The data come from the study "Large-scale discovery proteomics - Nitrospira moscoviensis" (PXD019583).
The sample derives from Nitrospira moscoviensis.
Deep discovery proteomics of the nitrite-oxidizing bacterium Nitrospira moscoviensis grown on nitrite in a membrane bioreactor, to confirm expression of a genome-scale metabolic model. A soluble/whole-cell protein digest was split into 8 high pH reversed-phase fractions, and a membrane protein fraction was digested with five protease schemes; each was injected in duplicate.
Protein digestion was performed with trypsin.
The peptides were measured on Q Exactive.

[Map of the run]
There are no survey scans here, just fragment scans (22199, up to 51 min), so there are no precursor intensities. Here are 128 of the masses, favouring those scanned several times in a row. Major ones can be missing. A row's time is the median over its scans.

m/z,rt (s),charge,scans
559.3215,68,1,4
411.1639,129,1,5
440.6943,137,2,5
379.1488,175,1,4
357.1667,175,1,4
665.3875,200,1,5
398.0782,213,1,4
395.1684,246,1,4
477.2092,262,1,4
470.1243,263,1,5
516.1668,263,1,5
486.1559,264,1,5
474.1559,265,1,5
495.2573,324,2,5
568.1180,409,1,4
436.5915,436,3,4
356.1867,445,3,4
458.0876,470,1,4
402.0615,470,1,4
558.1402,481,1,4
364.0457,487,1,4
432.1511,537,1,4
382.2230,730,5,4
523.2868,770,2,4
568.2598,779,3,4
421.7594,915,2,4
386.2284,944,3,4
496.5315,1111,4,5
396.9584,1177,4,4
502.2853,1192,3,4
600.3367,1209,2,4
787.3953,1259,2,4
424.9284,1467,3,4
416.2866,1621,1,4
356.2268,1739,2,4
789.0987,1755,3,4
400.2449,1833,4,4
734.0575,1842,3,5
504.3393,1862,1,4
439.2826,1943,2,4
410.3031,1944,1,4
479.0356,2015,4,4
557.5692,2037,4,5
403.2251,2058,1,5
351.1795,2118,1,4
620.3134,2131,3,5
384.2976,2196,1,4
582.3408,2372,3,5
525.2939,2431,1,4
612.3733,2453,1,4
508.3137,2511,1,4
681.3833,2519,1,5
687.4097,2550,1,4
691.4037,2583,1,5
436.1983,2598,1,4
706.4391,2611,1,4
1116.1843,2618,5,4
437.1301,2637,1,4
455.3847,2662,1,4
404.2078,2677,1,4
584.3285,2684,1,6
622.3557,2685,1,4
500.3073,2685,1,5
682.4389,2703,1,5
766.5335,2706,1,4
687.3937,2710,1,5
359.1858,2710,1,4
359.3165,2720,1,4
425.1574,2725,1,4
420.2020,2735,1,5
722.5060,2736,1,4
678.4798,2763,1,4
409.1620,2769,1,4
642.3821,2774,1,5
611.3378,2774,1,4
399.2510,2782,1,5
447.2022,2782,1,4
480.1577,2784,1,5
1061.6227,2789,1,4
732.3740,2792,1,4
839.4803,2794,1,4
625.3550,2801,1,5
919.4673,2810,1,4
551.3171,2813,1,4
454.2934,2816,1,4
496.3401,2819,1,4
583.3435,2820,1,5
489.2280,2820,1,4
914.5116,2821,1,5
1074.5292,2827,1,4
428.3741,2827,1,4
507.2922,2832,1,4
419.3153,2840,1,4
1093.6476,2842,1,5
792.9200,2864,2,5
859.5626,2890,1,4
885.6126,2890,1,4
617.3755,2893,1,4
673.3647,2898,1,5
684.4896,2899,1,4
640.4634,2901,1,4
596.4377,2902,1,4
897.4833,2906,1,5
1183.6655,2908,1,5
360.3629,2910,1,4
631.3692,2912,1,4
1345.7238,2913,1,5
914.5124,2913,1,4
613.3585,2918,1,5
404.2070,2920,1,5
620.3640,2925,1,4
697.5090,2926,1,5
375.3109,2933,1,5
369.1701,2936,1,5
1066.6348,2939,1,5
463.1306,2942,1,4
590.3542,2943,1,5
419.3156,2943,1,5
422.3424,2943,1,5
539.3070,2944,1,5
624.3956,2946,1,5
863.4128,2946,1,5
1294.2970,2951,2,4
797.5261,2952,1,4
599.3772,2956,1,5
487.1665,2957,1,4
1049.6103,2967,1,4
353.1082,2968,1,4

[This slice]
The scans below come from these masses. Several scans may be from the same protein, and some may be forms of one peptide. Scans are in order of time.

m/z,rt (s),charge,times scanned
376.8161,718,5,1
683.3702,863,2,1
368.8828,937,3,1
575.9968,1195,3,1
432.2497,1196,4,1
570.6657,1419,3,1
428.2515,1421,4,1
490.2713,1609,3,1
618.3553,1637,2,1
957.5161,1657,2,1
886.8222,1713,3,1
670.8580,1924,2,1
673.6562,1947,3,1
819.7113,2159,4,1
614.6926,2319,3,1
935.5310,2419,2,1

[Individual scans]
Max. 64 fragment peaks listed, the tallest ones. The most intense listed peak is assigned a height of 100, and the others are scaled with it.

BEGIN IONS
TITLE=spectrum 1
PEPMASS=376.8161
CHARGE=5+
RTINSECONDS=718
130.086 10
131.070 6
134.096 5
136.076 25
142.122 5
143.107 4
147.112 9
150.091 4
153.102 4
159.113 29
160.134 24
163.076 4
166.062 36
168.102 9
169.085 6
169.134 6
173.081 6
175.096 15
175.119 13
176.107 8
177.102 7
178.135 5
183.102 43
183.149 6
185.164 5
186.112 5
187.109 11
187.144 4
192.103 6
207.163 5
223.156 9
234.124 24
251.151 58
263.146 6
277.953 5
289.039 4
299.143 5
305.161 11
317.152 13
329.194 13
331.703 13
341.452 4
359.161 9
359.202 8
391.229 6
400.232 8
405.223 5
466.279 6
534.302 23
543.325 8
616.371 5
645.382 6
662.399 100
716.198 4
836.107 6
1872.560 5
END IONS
Fragment annotation: nothing assigned
Possible sequences: not identified

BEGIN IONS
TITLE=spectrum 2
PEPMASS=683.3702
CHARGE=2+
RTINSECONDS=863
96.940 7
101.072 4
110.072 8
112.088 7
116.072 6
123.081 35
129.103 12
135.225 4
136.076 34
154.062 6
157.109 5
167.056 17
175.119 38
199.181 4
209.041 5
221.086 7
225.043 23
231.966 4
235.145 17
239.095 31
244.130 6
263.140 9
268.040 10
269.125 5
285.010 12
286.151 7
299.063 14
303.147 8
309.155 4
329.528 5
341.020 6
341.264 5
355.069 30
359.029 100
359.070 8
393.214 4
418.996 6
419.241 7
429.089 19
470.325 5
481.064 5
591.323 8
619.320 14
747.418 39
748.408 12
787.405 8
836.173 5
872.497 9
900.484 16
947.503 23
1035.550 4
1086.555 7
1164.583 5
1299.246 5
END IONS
Fragment annotation: 175.119 (y1 +R) | 747.418 (y6) | 947.503 (y8 +AE) | 263.140 (b2 +VY) | 419.241 (b3 +R) | 619.320 (b5 +AE) | 787.405 (b7 +PA) | 157.109 (y1-H2O) | 286.151 (y2-NH3) | 235.145 (a2) | 591.323 (a5) | 101.072 (imm(Q)) | 112.088 (imm(R-NH3)) | 136.076 (imm(Y))
Possible sequences:
1. VYRAEPALYQR (confidence 0.99)

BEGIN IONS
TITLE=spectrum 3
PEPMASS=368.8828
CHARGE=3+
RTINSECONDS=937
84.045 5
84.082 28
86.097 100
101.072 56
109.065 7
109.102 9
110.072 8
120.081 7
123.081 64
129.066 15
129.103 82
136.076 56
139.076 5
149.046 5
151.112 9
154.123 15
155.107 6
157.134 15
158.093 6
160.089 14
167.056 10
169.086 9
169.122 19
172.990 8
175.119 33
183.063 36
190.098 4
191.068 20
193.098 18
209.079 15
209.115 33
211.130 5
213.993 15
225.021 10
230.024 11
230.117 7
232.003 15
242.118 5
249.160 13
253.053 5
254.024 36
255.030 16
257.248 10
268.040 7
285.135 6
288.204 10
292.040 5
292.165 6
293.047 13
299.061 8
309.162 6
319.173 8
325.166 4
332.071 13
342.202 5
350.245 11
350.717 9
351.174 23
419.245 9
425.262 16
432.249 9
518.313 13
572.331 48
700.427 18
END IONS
Fragment annotation: 175.119 (y1 +R) | 288.204 (y2 +I) | 425.262 (y3 +H) | 572.331 (y4 +F) | 700.427 (y5 +K) | 350.717 (y5(2+)) | 432.249 (y6(2+) +Y) | 129.066 (b2 +GA) | 158.093 (y1-NH3) | 342.202 (y5-NH3(2+)) | 101.072 (a2) | 84.082 (imm(K-NH3)) | 86.097 (imm(L/I)) | 110.072 (imm(H)) | 120.081 (imm(F)) | 136.076 (imm(Y))
Possible sequences:
1. GALYKFHIR (confidence 0.99)

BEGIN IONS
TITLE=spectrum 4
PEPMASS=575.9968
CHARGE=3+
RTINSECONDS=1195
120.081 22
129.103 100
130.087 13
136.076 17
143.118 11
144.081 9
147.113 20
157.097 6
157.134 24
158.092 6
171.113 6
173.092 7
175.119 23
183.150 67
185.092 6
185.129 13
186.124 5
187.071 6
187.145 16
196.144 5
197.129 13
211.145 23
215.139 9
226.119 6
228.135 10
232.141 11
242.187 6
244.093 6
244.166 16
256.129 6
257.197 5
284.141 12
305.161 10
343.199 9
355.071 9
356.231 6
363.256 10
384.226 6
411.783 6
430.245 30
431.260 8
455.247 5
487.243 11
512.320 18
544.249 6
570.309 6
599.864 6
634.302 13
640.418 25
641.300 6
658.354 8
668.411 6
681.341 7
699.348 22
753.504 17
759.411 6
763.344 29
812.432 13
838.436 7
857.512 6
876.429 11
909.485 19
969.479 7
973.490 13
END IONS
Fragment annotation: 147.113 (y1 +K) | 430.245 (y3 +PW) | 634.302 (y5 +GM[+15.9949]) | 763.344 (y6 +E) | 876.429 (y7 +I) | 973.490 (y8 +P) | 487.243 (y8(2+)) | 242.187 (b2 +IK) | 640.418 (b7) | 753.504 (b8 +L) | 129.103 (y1-H2O) | 130.087 (y1-NH3) | 570.309 (y5-CH4SO) | 699.348 (y6-CH4SO) | 812.432 (y7-CH4SO) | 909.485 (y8-CH4SO) | 455.247 (y8-CH4SO(2+)) | 641.300 (PIEGM[+15.9949]P internal)
Possible sequences:
1. IKKGGVGLPIEGM[+15.9949]PWK (confidence 0.99)

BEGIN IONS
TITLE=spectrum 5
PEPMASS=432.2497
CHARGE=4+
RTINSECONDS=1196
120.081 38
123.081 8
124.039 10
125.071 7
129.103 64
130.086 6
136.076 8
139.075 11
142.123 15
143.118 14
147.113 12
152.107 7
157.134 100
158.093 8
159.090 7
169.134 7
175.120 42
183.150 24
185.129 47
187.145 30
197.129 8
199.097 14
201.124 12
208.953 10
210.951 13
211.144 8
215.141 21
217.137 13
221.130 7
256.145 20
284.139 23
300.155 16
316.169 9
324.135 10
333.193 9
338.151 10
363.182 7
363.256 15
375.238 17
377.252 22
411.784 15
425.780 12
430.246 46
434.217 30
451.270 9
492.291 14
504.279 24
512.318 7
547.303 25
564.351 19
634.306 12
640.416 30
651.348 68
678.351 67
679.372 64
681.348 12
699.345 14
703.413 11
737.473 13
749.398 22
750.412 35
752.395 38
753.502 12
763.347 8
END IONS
Same neutral mass as scan 4, at another charge and at about the same time. The peaks in common include that scan's b7, b8, y1, y3, y5 and y6.
Fragment annotation: 147.113 (y1 +K) | 333.193 (y2 +W) | 430.246 (y3 +P) | 634.306 (y5 +GM[+15.9949]) | 763.347 (y6 +E) | 640.416 (b7) | 753.502 (b8 +L) | 377.252 (b8(2+)) | 425.780 (b9(2+) +P) | 129.103 (y1-H2O) | 130.086 (y1-NH3) | 316.169 (y2-NH3) | 699.345 (y6-CH4SO) | 159.090 (imm(W))
Possible sequences:
1. IKKGGVGLPIEGM[+15.9949]PWK (confidence 0.90)

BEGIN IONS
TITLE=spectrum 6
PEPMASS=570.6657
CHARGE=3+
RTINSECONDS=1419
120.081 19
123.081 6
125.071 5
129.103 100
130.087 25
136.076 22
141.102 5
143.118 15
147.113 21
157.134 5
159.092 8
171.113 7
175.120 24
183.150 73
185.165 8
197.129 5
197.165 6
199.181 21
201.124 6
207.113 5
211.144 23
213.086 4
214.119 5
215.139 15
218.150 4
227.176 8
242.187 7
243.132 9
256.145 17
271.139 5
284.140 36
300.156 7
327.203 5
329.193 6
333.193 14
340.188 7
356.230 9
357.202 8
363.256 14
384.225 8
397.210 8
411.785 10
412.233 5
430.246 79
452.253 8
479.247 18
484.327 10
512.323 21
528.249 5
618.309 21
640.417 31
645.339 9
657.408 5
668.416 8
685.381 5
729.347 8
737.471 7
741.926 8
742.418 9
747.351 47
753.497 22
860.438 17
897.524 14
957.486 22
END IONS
Compared with scan 4, this peptide measures about 15.99 Da lighter. The peaks in common include that scan's b2, b7, b8, y1 and y3. Shifted by that mass, divided by the ion's charge: that scan's y5 to 618.309, y6 to 747.351, y7 to 860.438, y8 to 957.486, y8(2+) to 479.247.
Fragment annotation: 147.113 (y1 +K) | 333.193 (y2 +W) | 430.246 (y3 +P) | 618.309 (y5 +GM) | 747.351 (y6 +E) | 860.438 (y7 +I) | 957.486 (y8 +P) | 479.247 (y8(2+)) | 242.187 (b2 +IK) | 484.327 (b5 +KGG) | 640.417 (b7 +VG) | 753.497 (b8 +L) | 129.103 (y1-H2O) | 130.087 (y1-NH3) | 412.233 (y3-H2O) | 207.113 (y3-NH3(2+)) | 729.347 (y6-H2O) | 214.119 (GGV internal) | 271.139 (GGVG internal) | 300.156 (IEG internal) | 327.203 (GVGL internal) | 340.188 (PIE internal) | 397.210 (PIEG internal) | 528.249 (PIEGM internal) | 159.092 (imm(W))
Possible sequences:
1. IKKGGVGLPIEGMPWK (confidence 0.99)

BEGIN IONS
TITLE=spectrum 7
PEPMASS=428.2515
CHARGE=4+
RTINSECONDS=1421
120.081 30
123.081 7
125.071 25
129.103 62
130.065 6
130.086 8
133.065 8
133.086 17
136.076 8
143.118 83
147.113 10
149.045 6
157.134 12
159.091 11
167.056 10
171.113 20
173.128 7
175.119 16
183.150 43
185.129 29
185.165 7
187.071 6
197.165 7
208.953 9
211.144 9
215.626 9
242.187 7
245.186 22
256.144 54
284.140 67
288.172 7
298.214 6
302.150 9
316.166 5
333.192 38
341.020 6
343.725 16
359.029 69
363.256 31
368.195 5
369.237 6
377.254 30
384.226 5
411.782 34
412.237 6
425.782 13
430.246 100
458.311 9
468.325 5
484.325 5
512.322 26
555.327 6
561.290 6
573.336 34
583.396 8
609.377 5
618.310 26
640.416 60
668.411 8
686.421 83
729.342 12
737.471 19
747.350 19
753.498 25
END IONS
The same neutral mass as scan 6, at another charge and at about the same time. Shared peaks include that scan's b5, b7, b8, y1, y2, y3, y5 and y6.
Fragment annotation: 147.113 (y1 +K) | 333.192 (y2 +W) | 430.246 (y3 +P) | 215.626 (y3(2+)) | 561.290 (y4 +M) | 618.310 (y5 +G) | 747.350 (y6 +E) | 242.187 (b2 +IK) | 484.325 (b5 +KGG) | 583.396 (b6 +V) | 640.416 (b7 +G) | 753.498 (b8 +L) | 377.254 (b8(2+)) | 425.782 (b9(2+) +P) | 129.103 (y1-H2O) | 130.086 (y1-NH3) | 316.166 (y2-NH3) | 412.237 (y3-H2O) | 729.342 (y6-H2O) | 159.091 (imm(W))
Possible sequences:
1. IKKGGVGLPIEGMPWK (confidence 0.99)

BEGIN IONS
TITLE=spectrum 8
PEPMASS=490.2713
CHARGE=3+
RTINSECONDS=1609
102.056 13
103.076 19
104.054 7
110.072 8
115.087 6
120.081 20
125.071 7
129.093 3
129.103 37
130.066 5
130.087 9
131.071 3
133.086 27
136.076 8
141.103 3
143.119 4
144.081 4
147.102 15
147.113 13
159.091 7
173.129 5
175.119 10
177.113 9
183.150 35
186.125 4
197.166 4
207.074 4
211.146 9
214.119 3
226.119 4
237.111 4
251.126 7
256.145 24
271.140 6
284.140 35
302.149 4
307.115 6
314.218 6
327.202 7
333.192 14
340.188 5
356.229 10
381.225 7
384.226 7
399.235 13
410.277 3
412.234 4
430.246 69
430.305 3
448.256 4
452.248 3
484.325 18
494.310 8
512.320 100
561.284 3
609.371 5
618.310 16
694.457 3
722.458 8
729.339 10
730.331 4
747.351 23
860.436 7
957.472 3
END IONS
Against scan 6, this peptide measures about 241.18 Da lighter. Shared peaks include scan 6's y1, y2, y3, y5, y6 and y7. Moved by the same mass: scan 6's b7 to 399.235 (b5 here), b8 to 512.320 (b6 here).
Fragment annotation: 147.113 (y1 +K) | 333.192 (y2 +W) | 430.246 (y3 +P) | 561.284 (y4 +M) | 618.310 (y5 +G) | 747.351 (y6 +E) | 860.436 (y7 +I) | 186.125 (b2 +KG) | 399.235 (b5 +GVG) | 512.320 (b6 +L) | 609.371 (b7 +P) | 722.458 (b8 +I) | 129.103 (y1-H2O) | 130.087 (y1-NH3) | 412.234 (y3-H2O) | 729.339 (y6-H2O) | 730.331 (y6-NH3) | 226.119 (b3-NH3) | 381.225 (b5-H2O) | 494.310 (b6-H2O) | 484.325 (a6) | 183.150 (LP-CO internal) | 211.146 (LP internal) | 214.119 (GGV internal) | 256.145 (PW-CO internal) | 271.140 (GGVG internal) | 284.140 (PW internal) | 327.202 (GVGL internal) | 340.188 (PIE internal) | 102.056 (imm(E)) | 104.054 (imm(M)) | 159.091 (imm(W))
Possible sequences:
1. KGGVGLPIEGMPWK (confidence 0.99)

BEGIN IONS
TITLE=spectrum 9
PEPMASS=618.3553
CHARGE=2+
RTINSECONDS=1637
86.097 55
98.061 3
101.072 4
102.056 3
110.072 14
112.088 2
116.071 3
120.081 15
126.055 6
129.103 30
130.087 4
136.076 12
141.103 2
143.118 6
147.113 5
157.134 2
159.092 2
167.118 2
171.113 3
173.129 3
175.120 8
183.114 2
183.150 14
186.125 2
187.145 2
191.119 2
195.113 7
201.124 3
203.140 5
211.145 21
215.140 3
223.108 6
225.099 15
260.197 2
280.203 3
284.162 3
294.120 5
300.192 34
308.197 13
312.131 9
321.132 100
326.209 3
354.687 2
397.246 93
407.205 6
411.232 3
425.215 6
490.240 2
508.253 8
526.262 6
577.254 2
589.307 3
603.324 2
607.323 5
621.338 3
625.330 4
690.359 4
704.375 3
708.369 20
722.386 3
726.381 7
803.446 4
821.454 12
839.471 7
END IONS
Fragment annotation: 203.140 (y2 +LA) | 300.192 (y3 +P) | 397.246 (y4 +P) | 225.099 (b2 +SH) | 312.131 (b3 +S) | 425.215 (b4 +I) | 526.262 (b5 +T) | 625.330 (b6 +V) | 726.381 (b7 +T) | 839.471 (b8 +L) | 294.120 (b3-H2O) | 407.205 (b4-H2O) | 508.253 (b5-H2O) | 607.323 (b6-H2O) | 708.369 (b7-H2O) | 354.687 (b7-H2O(2+)) | 821.454 (b8-H2O) | 411.232 (b8-H2O(2+)) | 167.118 (PP-CO internal) | 173.129 (SI-CO internal) | 183.114 (SI-H2O internal) | 183.150 (LP-CO internal) | 187.145 (IT-CO internal) | 195.113 (PP internal) | 201.124 (SI internal) | 211.145 (LP internal) | 215.140 (IT internal) | 308.197 (LPP internal) | 86.097 (imm(L/I)) | 110.072 (imm(H))
Possible sequences:
1. SHSITVTLPPLA (confidence 0.99)

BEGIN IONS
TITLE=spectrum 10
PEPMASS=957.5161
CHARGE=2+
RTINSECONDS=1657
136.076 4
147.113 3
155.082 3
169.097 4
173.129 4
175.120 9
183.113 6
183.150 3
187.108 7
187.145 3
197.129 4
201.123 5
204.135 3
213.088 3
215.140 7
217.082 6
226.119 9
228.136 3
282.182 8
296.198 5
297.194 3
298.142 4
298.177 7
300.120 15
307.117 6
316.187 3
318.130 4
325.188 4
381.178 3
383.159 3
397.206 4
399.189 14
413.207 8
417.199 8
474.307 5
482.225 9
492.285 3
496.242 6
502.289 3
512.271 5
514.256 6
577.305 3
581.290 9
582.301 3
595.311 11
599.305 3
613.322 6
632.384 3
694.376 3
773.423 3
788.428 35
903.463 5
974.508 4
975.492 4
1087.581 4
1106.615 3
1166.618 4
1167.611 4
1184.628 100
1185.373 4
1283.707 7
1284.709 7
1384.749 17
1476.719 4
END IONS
Fragment annotation: 175.120 (y1 +R) | 474.307 (y4 +TVV) | 788.428 (y7 +GQE) | 903.463 (y8 +D) | 974.508 (y9 +A) | 1087.581 (y10 +L) | 1184.628 (y11 +P) | 1283.707 (y12 +V) | 1384.749 (y13 +T) | 187.108 (b2 +VS) | 417.199 (b4 +ET) | 1166.618 (y11-H2O) | 1167.611 (y11-NH3) | 169.097 (b2-H2O) | 298.142 (b3-H2O) | 399.189 (b4-H2O) | 512.271 (b5-H2O) | 613.322 (b6-H2O) | 173.129 (TV-CO internal) | 183.113 (TV-H2O internal) | 187.145 (TI-CO internal) | 197.129 (VP internal) | 201.123 (TV internal) | 215.140 (TI internal) | 217.082 (SE internal) | 282.182 (PLA internal) | 298.177 (TVP internal) | 300.120 (SET-H2O internal) | 316.187 (TIT internal) | 318.130 (SET internal) | 1284.709 (y12 iso1)
Possible sequences:
1. VSETITVPLADGQETVVR (confidence 0.99)

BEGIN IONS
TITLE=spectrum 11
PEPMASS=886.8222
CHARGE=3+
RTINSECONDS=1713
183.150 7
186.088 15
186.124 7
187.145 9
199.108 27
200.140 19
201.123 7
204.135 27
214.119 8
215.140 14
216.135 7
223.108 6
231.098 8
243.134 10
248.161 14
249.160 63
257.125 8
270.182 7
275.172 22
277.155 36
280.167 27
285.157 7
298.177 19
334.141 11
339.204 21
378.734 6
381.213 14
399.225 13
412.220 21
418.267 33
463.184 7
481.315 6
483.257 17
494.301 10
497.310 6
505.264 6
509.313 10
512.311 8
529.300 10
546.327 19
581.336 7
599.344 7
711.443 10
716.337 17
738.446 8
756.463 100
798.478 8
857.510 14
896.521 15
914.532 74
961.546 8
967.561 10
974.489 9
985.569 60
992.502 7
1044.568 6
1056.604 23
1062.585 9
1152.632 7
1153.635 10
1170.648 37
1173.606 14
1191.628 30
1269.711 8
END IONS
Fragment annotation: 248.161 (y2 +TK) | 418.267 (y4 +GL) | 546.327 (y5 +Q) | 756.463 (y7 +PL) | 378.734 (y7(2+)) | 857.510 (y8 +T) | 914.532 (y9 +G) | 985.569 (y10 +A) | 1056.604 (y11 +A) | 1170.648 (y12 +N) | 1269.711 (y13 +V) | 200.140 (b2 +AK) | 497.310 (b5 +PTV) | 249.160 (b5(2+)) | 711.443 (b7 +TL) | 798.478 (b8 +S) | 961.546 (b9 +Y) | 1062.585 (b10 +T) | 1191.628 (b11 +E) | 201.123 (y4-NH3(2+)) | 529.300 (y5-NH3) | 738.446 (y7-H2O) | 896.521 (y9-H2O) | 967.561 (y10-H2O) | 1152.632 (y12-H2O) | 1153.635 (y12-NH3) | 280.167 (b3-NH3) | 381.213 (b4-NH3) | 581.336 (b6-NH3) | 1044.568 (b10-H2O) | 1173.606 (b11-H2O) | 186.088 (NA internal) | 186.124 (VN-CO internal) | 187.145 (TL-CO internal) | 199.108 (PT internal) | 214.119 (VN internal) | 215.140 (TL internal) | 231.098 (TE internal) | 257.125 (NAA internal) | 285.157 (VNA internal) | 298.177 (PTV internal) | 339.204 (PLQ internal) | 399.225 (PTVT internal) | 412.220 (PTVN internal) | 483.257 (PTVNA internal) | 509.313 (PLQGL internal) | 512.311 (PTVTL internal) | 599.344 (PTVTLS internal)
Possible sequences:
1. AKPTVTLSYTEPTVNAAGTPLQGLTK (confidence 0.99)

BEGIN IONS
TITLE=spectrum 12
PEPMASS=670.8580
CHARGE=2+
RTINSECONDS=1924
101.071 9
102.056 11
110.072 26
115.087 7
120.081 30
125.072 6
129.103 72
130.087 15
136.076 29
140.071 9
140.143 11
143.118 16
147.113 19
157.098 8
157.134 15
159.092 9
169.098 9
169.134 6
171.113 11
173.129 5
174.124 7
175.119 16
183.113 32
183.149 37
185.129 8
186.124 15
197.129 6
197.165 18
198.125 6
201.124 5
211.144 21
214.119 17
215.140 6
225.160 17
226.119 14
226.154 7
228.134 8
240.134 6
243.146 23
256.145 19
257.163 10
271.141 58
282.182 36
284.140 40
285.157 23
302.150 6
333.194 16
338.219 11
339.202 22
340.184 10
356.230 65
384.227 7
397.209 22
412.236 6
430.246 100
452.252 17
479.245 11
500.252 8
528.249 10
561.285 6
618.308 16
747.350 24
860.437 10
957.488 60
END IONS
Against scan 8, this peptide measures about 128.09 Da lighter. Shared peaks include that scan's y1, y2, y3, y4, y5, y6 and y7. Shifted by that mass: that scan's b5 to 271.141 (b4 here), b6 to 384.227 (b5 here).
Fragment annotation: 147.113 (y1 +K) | 333.194 (y2 +W) | 430.246 (y3 +P) | 561.285 (y4 +M) | 618.308 (y5 +G) | 747.350 (y6 +E) | 860.437 (y7 +I) | 957.488 (y8 +P) | 479.245 (y8(2+)) | 214.119 (b3 +GGV) | 271.141 (b4 +G) | 384.227 (b5 +L) | 129.103 (y1-H2O) | 130.087 (y1-NH3) | 412.236 (y3-H2O) | 186.124 (a3) | 243.146 (a4) | 356.230 (a5) | 397.209 (PIEG internal) | 528.249 (PIEGM internal) | 102.056 (imm(E)) | 159.092 (imm(W))
Possible sequences:
1. GGVGLPIEGMPWK (confidence 0.99)

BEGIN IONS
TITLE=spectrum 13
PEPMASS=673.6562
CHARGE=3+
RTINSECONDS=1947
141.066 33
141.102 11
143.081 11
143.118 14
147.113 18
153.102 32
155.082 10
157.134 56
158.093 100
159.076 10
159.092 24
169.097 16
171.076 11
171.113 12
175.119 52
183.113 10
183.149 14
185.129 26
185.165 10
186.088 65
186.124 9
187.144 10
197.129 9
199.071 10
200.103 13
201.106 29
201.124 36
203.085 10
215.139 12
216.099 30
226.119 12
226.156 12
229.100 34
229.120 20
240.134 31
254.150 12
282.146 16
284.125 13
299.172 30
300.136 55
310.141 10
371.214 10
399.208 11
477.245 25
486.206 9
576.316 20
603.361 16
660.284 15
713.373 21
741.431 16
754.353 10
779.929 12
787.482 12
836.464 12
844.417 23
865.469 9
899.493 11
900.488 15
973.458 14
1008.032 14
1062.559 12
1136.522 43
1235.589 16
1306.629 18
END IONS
Fragment annotation: 147.113 (y1 +K) | 477.245 (y4 +GSW) | 576.316 (y5 +V) | 713.373 (y6 +H) | 844.417 (y7 +M) | 973.458 (y8 +E) | 1136.522 (y9 +Y) | 1235.589 (y10 +V) | 1306.629 (y11 +A) | 186.088 (b2 +NA) | 299.172 (b3 +L) | 282.146 (b3-NH3) | 158.093 (a2) | 284.125 (DAP internal) | 399.208 (PMAV internal) | 159.092 (imm(W))
Possible sequences:
1. NALDAPMAVYEMHVGSWK (confidence 0.99)

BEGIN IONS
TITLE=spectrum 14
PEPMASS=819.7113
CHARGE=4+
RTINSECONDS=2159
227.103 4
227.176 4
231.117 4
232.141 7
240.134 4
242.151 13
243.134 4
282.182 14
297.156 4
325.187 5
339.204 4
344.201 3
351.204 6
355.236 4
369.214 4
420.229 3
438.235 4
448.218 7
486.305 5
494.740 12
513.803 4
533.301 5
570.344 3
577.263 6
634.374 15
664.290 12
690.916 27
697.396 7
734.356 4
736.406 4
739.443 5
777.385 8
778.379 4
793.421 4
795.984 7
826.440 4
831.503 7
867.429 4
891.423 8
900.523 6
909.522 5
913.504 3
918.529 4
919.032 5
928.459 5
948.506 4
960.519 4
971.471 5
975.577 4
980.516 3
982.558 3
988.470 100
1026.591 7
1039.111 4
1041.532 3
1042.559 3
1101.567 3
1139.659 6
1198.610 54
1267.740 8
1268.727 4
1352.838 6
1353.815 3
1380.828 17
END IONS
Fragment annotation: nothing assigned
Possible sequences: unassigned

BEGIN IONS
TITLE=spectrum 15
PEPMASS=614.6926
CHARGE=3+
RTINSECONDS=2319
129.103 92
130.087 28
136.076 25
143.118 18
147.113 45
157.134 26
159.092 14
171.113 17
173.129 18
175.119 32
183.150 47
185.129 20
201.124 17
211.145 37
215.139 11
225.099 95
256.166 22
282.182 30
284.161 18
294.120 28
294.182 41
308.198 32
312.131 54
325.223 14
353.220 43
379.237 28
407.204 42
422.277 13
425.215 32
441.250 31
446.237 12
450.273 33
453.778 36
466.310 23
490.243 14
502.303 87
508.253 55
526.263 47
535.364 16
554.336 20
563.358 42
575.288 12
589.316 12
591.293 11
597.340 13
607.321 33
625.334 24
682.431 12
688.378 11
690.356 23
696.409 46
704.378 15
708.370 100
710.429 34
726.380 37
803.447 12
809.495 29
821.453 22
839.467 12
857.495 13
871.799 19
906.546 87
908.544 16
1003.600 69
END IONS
Relative to scan 9, the neutral mass is about 606.36 Da heavier. Shared peaks include scan 9's b2, b3, b4, b5, b6, b7 and b8. Moved by the same mass: scan 9's y2 to 809.495 (y7 here), y3 to 906.546 (y8 here), y4 to 1003.600 (y9 here).
Fragment annotation: 147.113 (y1 +K) | 294.182 (y2 +F) | 441.250 (y3 +F) | 554.336 (y4 +L) | 696.409 (y6 +AA) | 809.495 (y7 +L) | 906.546 (y8 +P) | 453.778 (y8(2+)) | 1003.600 (y9 +P) | 502.303 (y9(2+)) | 225.099 (b2 +SH) | 312.131 (b3 +S) | 425.215 (b4 +I) | 526.263 (b5 +T) | 625.334 (b6 +V) | 726.380 (b7 +T) | 839.467 (b8 +L) | 129.103 (y1-H2O) | 130.087 (y1-NH3) | 294.120 (b3-H2O) | 407.204 (b4-H2O) | 508.253 (b5-H2O) | 607.321 (b6-H2O) | 708.370 (b7-H2O) | 821.453 (b8-H2O) | 597.340 (a6) | 157.134 (LA-CO internal) | 173.129 (SI-CO internal) | 183.150 (LP-CO internal) | 185.129 (LA internal) | 201.124 (SI internal) | 211.145 (LP internal) | 215.139 (IT internal) | 256.166 (LAA internal) | 282.182 (PLA internal) | 308.198 (LPP internal) | 353.220 (PLAA internal) | 379.237 (PPLA internal) | 450.273 (PPLAA internal) | 563.358 (PPLAAL internal)
Possible sequences:
1. SHSITVTLPPLAALFFK (confidence 0.99)

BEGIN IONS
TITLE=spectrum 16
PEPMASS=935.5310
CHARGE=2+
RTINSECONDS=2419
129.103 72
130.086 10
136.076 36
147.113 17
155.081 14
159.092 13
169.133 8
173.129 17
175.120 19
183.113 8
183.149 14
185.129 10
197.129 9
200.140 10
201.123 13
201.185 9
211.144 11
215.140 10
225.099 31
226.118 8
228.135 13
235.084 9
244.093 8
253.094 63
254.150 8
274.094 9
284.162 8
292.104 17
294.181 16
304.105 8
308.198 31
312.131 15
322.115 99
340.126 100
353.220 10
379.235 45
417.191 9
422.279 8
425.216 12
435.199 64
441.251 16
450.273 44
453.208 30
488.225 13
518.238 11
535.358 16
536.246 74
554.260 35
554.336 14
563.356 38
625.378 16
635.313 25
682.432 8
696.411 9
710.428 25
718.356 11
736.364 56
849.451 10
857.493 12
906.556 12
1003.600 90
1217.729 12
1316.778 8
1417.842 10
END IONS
Compared with scan 15, this peptide measures about 27.99 Da heavier. Shared peaks include that scan's y1, y2, y3, y4, y6, y8 and y9. Moved by the same mass: scan 15's b2 to 253.094, b3 to 340.126, b4 to 453.208, b5 to 554.260.
Fragment annotation: 147.113 (y1 +K) | 294.181 (y2 +F) | 441.251 (y3 +F) | 554.336 (y4 +L) | 625.378 (y5 +A) | 696.411 (y6 +A) | 906.556 (y8 +PL) | 1003.600 (y9 +P) | 1217.729 (y11 +TL) | 1417.842 (y13 +TV) | 253.094 (b2 +[+27.9949]-SH) | 340.126 (b3 +S) | 453.208 (b4 +I) | 554.260 (b5 +T) | 129.103 (y1-H2O) | 130.086 (y1-NH3) | 235.084 (b2-H2O) | 322.115 (b3-H2O) | 435.199 (b4-H2O) | 536.246 (b5-H2O) | 635.313 (b6-H2O) | 736.364 (b7-H2O) | 849.451 (b8-H2O) | 225.099 (a2) | 312.131 (a3) | 425.216 (a4) | 173.129 (SI-CO internal) | 183.113 (SI-H2O internal) | 183.149 (LP-CO internal) | 185.129 (LA internal) | 197.129 (IT-H2O internal) | 201.123 (SI internal) | 211.144 (LP internal) | 215.140 (IT internal) | 308.198 (LPP internal) | 353.220 (PLAA internal) | 379.235 (PPLA internal) | 450.273 (PPLAA internal) | 563.356 (PPLAAL internal)
Possible sequences:
1. [+27.9949]-SHSITVTLPPLAALFFK (confidence 0.90)

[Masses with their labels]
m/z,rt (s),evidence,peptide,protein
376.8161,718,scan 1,unassigned,-
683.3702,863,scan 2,VYRAEPALYQR,glgB
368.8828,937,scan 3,GALYKFHIR,glgB
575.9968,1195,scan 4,IKKGGVGLPIEGM[+15.9949]PWK,Putative Cytochrome c (A0A0K2G8B3)
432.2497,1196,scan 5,IKKGGVGLPIEGM[+15.9949]PWK,Putative Cytochrome c (A0A0K2G8B3)
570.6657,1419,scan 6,IKKGGVGLPIEGMPWK,Putative Cytochrome c (A0A0K2G8B3)
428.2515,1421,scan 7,IKKGGVGLPIEGMPWK,Putative Cytochrome c (A0A0K2G8B3)
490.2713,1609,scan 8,KGGVGLPIEGMPWK,Putative Cytochrome c (A0A0K2G8B3)
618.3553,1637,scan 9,SHSITVTLPPLA,glgB
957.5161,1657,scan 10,VSETITVPLADGQETVVR,Uncharacterized protein (A0A0K2GI88)
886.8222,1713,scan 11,AKPTVTLSYTEPTVNAAGTPLQGLTK,Uncharacterized protein (A0A0K2GI88)
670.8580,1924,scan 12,GGVGLPIEGMPWK,Putative Cytochrome c (A0A0K2G8B3)
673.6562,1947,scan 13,NALDAPMAVYEMHVGSWK,glgB
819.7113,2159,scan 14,unassigned,-
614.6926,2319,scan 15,SHSITVTLPPLAALFFK,glgB
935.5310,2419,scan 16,[+27.9949]-SHSITVTLPPLAALFFK,glgB

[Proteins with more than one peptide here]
- Scans 2, 3, 9, 13, 15 and 16: 5 peptides of 1,4-alpha-glucan branching enzyme GlgB (glgB, A0A0K2GH17). These scans cover residues 97-105, 153-170, 524-534 and 624-640 of its 645 residues.
- Scans 4, 5, 6, 7, 8 and 12: 3 peptides of Putative Cytochrome c (NITMOv2_0739, A0A0K2G8B3). These scans cover residues 190-205 of its 239 residues.
- Scans 10 and 11: 2 peptides of Uncharacterized protein (NITMOv2_4307, A0A0K2GI88). These scans cover residues 80-105 and 133-150 of its 167 residues.